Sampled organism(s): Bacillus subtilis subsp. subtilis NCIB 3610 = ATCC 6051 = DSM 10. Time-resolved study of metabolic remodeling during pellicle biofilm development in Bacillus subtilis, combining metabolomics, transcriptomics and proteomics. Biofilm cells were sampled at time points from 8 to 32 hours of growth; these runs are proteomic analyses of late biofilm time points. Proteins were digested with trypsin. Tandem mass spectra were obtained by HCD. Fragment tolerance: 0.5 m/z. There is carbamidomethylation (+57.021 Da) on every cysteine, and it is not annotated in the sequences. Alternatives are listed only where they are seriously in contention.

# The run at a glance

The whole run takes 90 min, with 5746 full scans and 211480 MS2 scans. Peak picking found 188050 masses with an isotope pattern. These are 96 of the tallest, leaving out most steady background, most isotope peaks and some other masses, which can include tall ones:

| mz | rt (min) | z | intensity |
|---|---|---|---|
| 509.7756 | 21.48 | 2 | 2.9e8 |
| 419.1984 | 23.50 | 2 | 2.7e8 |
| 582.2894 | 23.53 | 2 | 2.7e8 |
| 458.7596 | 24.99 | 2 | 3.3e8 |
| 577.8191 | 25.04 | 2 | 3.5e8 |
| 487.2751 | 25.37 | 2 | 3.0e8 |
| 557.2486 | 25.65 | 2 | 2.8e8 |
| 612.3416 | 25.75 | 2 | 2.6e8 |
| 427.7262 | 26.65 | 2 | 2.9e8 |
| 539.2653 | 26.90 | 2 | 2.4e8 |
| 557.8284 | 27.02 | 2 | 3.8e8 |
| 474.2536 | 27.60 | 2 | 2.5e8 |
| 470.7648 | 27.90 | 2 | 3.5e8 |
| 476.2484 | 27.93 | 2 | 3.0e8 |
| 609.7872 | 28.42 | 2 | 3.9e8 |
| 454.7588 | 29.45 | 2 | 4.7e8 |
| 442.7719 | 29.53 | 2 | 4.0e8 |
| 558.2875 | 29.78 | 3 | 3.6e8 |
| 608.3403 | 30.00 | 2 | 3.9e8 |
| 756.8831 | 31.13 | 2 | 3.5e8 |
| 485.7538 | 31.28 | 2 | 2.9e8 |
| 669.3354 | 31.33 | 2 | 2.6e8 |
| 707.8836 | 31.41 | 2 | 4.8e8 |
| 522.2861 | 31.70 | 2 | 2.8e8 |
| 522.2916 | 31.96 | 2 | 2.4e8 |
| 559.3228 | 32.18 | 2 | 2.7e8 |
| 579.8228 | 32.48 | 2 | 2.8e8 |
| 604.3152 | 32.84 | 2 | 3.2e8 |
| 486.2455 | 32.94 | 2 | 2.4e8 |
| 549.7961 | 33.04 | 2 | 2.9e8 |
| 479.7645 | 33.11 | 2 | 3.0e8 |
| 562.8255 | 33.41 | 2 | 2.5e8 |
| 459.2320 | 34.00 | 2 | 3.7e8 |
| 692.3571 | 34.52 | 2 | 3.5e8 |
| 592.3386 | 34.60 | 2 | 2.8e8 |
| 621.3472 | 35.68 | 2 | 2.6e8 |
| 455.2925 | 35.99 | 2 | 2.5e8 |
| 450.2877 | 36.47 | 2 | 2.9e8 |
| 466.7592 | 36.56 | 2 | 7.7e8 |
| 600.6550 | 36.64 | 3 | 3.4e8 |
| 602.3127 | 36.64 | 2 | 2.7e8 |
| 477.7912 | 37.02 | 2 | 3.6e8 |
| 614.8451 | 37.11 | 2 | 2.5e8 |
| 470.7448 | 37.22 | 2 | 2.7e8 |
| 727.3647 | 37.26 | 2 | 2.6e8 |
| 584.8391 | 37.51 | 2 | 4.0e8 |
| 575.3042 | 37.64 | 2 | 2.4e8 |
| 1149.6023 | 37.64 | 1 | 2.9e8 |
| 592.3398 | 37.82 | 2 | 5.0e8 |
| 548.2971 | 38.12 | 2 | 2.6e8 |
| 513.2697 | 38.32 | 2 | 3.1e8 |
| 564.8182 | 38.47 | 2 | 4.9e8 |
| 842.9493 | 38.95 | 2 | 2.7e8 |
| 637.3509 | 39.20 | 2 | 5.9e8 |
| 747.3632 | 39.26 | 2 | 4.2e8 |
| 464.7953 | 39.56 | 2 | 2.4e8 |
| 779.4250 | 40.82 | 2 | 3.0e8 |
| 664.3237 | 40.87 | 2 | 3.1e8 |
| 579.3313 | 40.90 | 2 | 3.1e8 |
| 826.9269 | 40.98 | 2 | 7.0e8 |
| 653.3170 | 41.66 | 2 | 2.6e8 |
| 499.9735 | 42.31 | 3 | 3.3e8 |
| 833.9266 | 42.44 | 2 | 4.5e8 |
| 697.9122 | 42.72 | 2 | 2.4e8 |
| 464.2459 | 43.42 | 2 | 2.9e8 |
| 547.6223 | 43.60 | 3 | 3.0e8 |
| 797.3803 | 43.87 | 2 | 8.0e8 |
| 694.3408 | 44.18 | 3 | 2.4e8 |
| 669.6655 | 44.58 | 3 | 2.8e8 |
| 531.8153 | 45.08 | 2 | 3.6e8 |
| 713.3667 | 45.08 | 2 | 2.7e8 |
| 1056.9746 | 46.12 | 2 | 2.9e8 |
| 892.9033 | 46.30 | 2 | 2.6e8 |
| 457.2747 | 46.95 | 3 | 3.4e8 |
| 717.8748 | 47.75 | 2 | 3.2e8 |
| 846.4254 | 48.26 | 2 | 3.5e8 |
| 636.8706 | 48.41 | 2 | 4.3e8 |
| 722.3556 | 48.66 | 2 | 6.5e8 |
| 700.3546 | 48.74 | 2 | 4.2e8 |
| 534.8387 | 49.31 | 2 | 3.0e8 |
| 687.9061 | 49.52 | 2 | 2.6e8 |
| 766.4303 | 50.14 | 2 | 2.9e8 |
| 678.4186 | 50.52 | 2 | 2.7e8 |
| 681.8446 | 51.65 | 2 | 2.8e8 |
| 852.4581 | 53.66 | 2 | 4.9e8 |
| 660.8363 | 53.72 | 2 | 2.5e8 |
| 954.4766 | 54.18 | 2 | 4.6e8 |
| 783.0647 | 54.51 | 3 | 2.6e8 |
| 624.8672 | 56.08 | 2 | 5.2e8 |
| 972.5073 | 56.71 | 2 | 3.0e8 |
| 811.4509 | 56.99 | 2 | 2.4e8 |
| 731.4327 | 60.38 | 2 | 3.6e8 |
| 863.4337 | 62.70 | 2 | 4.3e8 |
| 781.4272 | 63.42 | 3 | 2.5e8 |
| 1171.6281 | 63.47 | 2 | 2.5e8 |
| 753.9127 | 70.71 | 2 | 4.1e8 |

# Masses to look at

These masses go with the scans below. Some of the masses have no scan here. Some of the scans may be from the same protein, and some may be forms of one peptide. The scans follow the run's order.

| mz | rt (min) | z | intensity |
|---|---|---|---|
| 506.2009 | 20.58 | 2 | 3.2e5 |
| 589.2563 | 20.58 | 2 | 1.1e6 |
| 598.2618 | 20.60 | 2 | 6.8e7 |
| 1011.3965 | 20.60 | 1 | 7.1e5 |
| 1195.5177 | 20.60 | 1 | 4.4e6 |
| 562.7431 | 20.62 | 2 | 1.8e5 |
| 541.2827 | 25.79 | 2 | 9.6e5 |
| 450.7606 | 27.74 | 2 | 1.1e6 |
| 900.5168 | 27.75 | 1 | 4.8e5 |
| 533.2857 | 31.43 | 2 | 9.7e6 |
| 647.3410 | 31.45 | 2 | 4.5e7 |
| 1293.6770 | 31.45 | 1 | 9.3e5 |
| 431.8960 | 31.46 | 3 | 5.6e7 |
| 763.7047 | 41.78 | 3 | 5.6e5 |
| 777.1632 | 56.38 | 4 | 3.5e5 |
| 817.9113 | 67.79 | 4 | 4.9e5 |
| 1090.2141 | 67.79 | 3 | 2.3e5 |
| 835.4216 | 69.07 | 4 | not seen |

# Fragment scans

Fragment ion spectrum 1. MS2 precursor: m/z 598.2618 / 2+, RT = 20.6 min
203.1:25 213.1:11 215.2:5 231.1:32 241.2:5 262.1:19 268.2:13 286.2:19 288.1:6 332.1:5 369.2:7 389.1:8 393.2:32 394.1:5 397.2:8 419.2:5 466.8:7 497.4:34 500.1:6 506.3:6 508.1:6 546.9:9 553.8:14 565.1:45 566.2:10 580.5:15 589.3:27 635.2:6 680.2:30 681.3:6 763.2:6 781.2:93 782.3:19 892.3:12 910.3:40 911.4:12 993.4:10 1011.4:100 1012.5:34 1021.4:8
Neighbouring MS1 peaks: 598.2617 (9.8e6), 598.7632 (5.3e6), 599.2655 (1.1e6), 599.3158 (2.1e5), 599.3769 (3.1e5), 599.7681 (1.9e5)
Peptide: ALTETDGDMDK, 99%
From: Elongation factor Ts (tsf, P80700)
Fragment matches: 262.1 [y2], 268.2 [b3-18], 286.2 [b3], 393.2 [y3], 394.1 [y3 M+1], 397.2 [b4-18], 506.3 [y9^2], 508.1 [y4], 553.8 [y10-18^2], 565.1 [y5], 566.2 [y5 M+1], 589.3 [precursor-18^2], 680.2 [y6], 681.3 [y6 M+1], 763.2 [y7-18], 781.2 [y7], 782.3 [y7 M+1], 892.3 [y8-18], 910.3 [y8], 911.4 [y8 M+1], 993.4 [y9-18], 1011.4 [y9], 1012.5 [y9 M+1], 1021.4 [a10]

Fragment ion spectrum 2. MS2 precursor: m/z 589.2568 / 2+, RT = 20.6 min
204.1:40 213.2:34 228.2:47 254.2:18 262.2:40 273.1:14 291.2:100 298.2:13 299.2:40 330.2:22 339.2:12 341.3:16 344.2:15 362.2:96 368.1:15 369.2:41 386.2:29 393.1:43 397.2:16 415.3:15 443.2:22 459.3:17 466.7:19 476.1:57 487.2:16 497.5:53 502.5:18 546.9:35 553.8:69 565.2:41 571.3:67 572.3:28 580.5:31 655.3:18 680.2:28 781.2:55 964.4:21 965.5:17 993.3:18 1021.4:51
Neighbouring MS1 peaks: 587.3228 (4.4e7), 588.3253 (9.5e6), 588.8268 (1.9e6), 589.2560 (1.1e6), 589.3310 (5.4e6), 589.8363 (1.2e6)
Compared with scan 1, this peptide measures about 18.01 Da lighter. Recurring here: that scan's y2, y3, y5, y6 and y7. Shifted by that mass: that scan's y9 to 993.3.
Peptide: ALT[-18.0106]ETDGDMDK, 55%; ALTE[-18.0106]TDGDMDK, 25%; ALTET[-18.0106]DGDMDK, 10%
The peaks do not settle the modification site.
From: Elongation factor Ts (tsf, P80700)
Fragment matches for the first candidate: 262.2 [y2], 369.2 [a4], 393.1 [y3], 397.2 [b4], 553.8 [y10^2], 565.2 [y5], 580.5 [precursor-18^2], 680.2 [y6], 781.2 [y7], 993.3 [y9]

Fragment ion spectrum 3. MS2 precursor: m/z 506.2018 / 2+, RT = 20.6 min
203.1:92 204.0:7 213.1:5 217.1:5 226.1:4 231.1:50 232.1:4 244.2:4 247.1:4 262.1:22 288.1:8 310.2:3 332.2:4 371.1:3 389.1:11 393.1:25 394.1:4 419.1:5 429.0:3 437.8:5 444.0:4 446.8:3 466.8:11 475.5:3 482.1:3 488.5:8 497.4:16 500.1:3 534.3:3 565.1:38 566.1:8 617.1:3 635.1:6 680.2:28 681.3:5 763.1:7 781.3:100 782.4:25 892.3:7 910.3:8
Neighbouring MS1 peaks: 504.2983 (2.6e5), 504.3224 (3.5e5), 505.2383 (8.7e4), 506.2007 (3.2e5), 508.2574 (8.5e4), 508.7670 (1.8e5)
Relative to scan 1, this peptide measures about 184.12 Da lighter. The two peak together, so the shorter may have broken off the longer in the ion source. Recurring here: scan 1's y2, y3, y5, y6, y7 and y8.
Peptide: TETDGDMDK, 99%
From: Elongation factor Ts (tsf, P80700)
Fragment matches: 203.1 [a2], 213.1 [b2-18], 231.1 [b2], 262.1 [y2], 393.1 [y3], 394.1 [y3 M+1], 419.1 [a4], 497.4 [precursor-18^2], 565.1 [y5], 566.1 [y5 M+1], 680.2 [y6], 681.3 [y6 M+1], 763.1 [y7-18], 781.3 [y7], 782.4 [y7 M+1], 892.3 [y8-18], 910.3 [y8]

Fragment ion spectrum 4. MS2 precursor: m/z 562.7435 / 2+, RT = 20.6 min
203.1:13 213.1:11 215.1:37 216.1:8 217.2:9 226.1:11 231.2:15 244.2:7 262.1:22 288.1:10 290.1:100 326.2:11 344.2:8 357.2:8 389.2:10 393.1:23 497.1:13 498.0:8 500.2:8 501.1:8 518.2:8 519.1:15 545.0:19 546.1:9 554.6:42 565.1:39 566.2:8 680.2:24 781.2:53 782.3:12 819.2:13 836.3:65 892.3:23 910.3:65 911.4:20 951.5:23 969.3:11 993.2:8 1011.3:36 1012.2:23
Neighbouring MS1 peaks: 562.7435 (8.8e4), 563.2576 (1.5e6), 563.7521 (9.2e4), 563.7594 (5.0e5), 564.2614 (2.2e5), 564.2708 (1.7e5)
Relative to scan 1, this peptide measures about 71.04 Da lighter. The two peak together, so the shorter may have broken off the longer in the ion source. The peaks in common include scan 1's y2, y3, y5, y6, y7, y8 and y9. Moved by the same mass: scan 1's b3 to 215.1 (b2 here).
Peptide: LTETDGDMDK, 99%
From: Elongation factor Ts (tsf, P80700)
Fragment matches: 215.1 [b2], 244.2 [y2-18], 262.1 [y2], 326.2 [b3-18], 344.2 [b3], 393.1 [y3], 497.1 [y9-18^2], 554.6 [precursor-17^2], 565.1 [y5], 566.2 [y5 M+1], 680.2 [y6], 781.2 [y7], 782.3 [y7 M+1], 892.3 [y8-18], 910.3 [y8], 911.4 [y8 M+1], 993.2 [y9-18], 1011.3 [y9], 1012.2 [y9 M+1]

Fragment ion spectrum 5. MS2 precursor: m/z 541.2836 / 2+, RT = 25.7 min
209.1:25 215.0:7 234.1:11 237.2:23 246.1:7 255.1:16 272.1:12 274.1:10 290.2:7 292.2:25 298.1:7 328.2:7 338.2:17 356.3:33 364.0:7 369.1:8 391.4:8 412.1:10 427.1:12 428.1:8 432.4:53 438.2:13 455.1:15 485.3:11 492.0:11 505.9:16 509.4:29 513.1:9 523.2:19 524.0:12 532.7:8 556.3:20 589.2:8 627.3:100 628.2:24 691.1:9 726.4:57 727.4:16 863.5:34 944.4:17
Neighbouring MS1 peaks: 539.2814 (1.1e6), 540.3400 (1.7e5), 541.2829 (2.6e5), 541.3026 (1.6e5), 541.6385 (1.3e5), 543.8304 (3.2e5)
Peptide: AM[+15.9949]HVAAVNPR, 99%
From: Elongation factor Ts (tsf, P80700)
Fragment matches: 255.1 [y2-17], 272.1 [y2], 290.2 [b6-18^2], 328.2 [a3], 338.2 [b3-18], 356.3 [b3], 364.0 [y7^2], 369.1 [y3-17], 427.1 [a4], 432.4 [y8^2], 455.1 [b4], 485.3 [y4], 505.9 [y9^2], 556.3 [y5], 627.3 [y6], 628.2 [y6 M+1], 726.4 [y7], 727.4 [y7 M+1], 863.5 [y8]

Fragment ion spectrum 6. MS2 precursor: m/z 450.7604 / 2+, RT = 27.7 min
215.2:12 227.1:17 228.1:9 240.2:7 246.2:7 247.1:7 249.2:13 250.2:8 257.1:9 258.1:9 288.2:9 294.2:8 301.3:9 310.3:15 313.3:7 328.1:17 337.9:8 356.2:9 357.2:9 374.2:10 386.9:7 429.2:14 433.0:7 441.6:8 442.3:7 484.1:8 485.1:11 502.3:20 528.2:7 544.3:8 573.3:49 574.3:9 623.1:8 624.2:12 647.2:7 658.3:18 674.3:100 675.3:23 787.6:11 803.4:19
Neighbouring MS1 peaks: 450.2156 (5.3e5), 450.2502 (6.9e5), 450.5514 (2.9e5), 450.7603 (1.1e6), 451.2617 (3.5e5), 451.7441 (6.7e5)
Peptide: [+42.0106]-AITAQQVK, 99%
From: Elongation factor Ts (tsf, P80700)
Fragment matches: 227.1 [b2], 246.2 [y2], 328.1 [b3], 337.9 [y6^2], 356.2 [y3-18], 374.2 [y3], 441.6 [precursor-18^2], 502.3 [y4], 573.3 [y5], 574.3 [y5 M+1], 674.3 [y6], 675.3 [y6 M+1], 787.6 [y7]

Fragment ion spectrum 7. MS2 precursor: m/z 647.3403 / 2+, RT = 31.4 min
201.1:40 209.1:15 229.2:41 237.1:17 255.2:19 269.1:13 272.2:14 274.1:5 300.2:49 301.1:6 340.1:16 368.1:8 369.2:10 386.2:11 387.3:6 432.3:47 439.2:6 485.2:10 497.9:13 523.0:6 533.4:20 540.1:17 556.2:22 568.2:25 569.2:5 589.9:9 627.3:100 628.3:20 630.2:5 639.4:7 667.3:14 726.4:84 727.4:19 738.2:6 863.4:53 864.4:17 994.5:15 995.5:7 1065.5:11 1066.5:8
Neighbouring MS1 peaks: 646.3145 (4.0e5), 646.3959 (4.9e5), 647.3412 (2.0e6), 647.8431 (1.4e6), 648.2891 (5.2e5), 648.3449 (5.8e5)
Relative to scan 5, the neutral mass is about 212.11 Da heavier. The peaks in common include that scan's y2, y4, y5, y6, y7, y8 and y8^2. Shifted by that mass: scan 5's b3 to 568.2 (b5 here), b4 to 667.3 (b6 here).
Peptide: DIAMHVAAVNPR, 99%
From: Elongation factor Ts (tsf, P80700)
Fragment matches: 201.1 [a2], 229.2 [b2], 272.2 [y2], 300.2 [b3], 368.1 [y3-18], 369.2 [y3-17], 386.2 [y3], 432.3 [y8^2], 485.2 [y4], 497.9 [y9^2], 533.4 [y10^2], 540.1 [a5], 556.2 [y5], 568.2 [b5], 569.2 [b5 M+1], 589.9 [y11^2], 627.3 [y6], 628.3 [y6 M+1], 667.3 [b6], 726.4 [y7], 727.4 [y7 M+1], 738.2 [b7], 863.4 [y8], 864.4 [y8 M+1], 994.5 [y9], 995.5 [y9 M+1], 1065.5 [y10], 1066.5 [y10 M+1]

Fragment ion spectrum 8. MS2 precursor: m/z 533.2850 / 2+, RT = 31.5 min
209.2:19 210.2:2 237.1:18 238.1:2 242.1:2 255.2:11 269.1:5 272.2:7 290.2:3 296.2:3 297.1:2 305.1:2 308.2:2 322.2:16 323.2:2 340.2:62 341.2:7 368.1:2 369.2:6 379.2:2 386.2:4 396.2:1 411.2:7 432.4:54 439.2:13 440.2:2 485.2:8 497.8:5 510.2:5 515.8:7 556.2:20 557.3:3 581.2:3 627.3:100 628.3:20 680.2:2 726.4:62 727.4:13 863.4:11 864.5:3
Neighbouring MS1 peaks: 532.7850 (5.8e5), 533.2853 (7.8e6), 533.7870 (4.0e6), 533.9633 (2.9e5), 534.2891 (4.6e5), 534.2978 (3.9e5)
Relative to scan 5, the neutral mass is about 16.00 Da lighter. Shared peaks include scan 5's y2, y4, y5, y6, y7, y8 and y8^2. Shifted by that mass, divided by the ion's charge: scan 5's b3 to 340.2, b4 to 439.2, y9^2 to 497.8.
Peptide: AMHVAAVNPR, 99%
From: Elongation factor Ts (tsf, P80700)
Fragment matches: 255.2 [y2-17], 272.2 [y2], 322.2 [b3-18], 340.2 [b3], 368.1 [y3-18], 369.2 [y3-17], 386.2 [y3], 411.2 [a4], 432.4 [y8^2], 439.2 [b4], 440.2 [b4 M+1], 485.2 [y4], 497.8 [y9^2], 510.2 [b5], 556.2 [y5], 557.3 [y5 M+1], 581.2 [b6], 627.3 [y6], 628.3 [y6 M+1], 726.4 [y7], 727.4 [y7 M+1], 863.4 [y8], 864.5 [y8 M+1]

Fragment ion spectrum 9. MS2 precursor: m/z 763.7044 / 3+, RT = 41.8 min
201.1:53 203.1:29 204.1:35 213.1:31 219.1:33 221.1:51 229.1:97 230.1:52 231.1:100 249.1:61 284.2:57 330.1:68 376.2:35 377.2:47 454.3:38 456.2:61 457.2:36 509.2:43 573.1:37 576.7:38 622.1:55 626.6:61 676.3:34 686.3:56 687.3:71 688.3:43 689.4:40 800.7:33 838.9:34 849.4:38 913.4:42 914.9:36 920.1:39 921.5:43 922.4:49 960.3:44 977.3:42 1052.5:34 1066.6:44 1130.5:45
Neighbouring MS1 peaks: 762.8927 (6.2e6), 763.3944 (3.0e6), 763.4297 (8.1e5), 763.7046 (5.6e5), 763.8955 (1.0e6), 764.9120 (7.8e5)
Peptide: FTVLTKDDSSAFGAYLHM[+15.9949]GGR, 90%
From: Elongation factor Ts (tsf, P80700)
Fragment matches: 221.1 [a2], 249.1 [b2], 573.1 [y5], 576.7 [y16^3], 686.3 [y6], 800.7 [y15^2], 849.4 [y7], 914.9 [y17^2], 977.3 [y9]

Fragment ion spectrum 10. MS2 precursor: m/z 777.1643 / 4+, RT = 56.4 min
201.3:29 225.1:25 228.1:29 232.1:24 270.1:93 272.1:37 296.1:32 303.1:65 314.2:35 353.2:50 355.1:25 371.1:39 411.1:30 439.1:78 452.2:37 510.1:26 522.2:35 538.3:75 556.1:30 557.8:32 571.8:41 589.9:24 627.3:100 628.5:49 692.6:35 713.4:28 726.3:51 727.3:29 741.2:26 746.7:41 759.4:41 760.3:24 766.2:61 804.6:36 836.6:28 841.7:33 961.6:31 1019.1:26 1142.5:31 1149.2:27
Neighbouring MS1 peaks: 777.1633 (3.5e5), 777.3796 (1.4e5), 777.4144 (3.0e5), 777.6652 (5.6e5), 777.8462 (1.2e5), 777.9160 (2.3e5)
Peptide: IGVLTVLNGTTDEETAK[+70.0419]DIAMHVAAVNPR, 35%
From: Elongation factor Ts (tsf, P80700), if the peptide is right
Fragment matches: 270.1 [b3], 272.1 [y2], 314.2 [y6^2], 538.3 [y5-18], 556.1 [y5], 589.9 [y11^2], 627.3 [y6], 726.3 [y7], 727.3 [y7 M+1], 766.2 [y21^3], 841.7 [y23^3], 961.6 [y17^2], 1019.1 [y18^2]

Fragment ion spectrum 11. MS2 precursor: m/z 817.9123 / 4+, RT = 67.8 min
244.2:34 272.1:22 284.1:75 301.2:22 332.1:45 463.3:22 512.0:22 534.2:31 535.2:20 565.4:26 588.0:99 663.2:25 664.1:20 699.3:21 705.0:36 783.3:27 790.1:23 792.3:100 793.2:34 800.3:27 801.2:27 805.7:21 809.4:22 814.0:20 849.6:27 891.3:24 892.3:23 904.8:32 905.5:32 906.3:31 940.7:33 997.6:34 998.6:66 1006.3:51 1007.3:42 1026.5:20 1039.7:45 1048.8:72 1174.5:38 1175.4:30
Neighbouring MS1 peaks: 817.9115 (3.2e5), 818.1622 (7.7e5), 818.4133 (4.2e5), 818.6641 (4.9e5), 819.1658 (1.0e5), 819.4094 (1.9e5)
Peptide: NEGFKELLNTLADHLLANTPADVEEAMGQK, 99%
From: Elongation factor Ts (tsf, P80700)
Fragment matches: 244.2 [b2], 301.2 [b3], 332.1 [y3], 463.3 [y4], 534.2 [y5], 588.0 [y11^2], 663.2 [y6], 699.3 [b19^3], 792.3 [y7], 793.2 [y7 M+1], 800.3 [b7-18], 891.3 [y8], 904.8 [b16^2], 940.7 [b17^2], 997.6 [b18^2], 1006.3 [y9], 1007.3 [y9 M+1], 1174.5 [y11], 1175.4 [y11 M+1]

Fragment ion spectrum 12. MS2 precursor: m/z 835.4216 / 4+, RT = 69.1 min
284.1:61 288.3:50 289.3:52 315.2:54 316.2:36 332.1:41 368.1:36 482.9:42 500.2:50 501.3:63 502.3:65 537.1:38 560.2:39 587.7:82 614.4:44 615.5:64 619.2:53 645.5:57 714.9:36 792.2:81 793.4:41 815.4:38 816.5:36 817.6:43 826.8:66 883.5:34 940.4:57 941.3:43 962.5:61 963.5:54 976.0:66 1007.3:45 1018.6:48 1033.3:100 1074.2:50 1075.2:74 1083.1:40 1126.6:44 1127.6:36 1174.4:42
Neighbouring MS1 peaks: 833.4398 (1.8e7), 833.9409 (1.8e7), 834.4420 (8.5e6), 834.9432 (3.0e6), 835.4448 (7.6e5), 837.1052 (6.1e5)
Peptide: no peptide assigned

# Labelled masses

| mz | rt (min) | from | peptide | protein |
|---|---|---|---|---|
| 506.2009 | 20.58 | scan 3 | TETDGDMDK | tsf |
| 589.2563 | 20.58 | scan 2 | ALT[-18.0106]ETDGDMDK (site uncertain) | tsf |
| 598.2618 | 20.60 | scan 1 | ALTETDGDMDK | tsf |
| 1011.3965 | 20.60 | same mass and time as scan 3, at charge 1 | TETDGDMDK | tsf |
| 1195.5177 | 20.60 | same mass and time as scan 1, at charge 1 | ALTETDGDMDK | tsf |
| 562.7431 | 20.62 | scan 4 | LTETDGDMDK | tsf |
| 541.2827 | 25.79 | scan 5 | AM[+15.9949]HVAAVNPR | tsf |
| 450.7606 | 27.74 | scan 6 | [+42.0106]-AITAQQVK | tsf |
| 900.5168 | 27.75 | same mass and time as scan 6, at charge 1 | [+42.0106]-AITAQQVK | tsf |
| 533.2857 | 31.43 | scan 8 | AMHVAAVNPR | tsf |
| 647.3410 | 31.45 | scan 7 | DIAMHVAAVNPR | tsf |
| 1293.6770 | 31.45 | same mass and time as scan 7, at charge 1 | DIAMHVAAVNPR | tsf |
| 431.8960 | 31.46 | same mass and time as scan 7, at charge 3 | DIAMHVAAVNPR | tsf |
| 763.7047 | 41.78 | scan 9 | FTVLTKDDSSAFGAYLHM[+15.9949]GGR | tsf |
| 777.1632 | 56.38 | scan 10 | IGVLTVLNGTTDEETAK[+70.0419]DIAMHVAAVNPR (only a guess) | tsf, if the peptide is right |
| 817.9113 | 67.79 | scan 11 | NEGFKELLNTLADHLLANTPADVEEAMGQK | tsf |
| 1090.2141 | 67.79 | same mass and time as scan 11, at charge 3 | NEGFKELLNTLADHLLANTPADVEEAMGQK | tsf |
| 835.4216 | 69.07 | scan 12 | not assigned | - |

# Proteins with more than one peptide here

- Scans 1, 2, 3, 4, 5, 6, 7, 8, 9 and 11: 8 peptides of Elongation factor Ts (tsf, P80700). These scans cover residues 2-9, 25-35, 85-114, 141-161 and 179-190 of its 293 residues. Scan 10 may belong here too.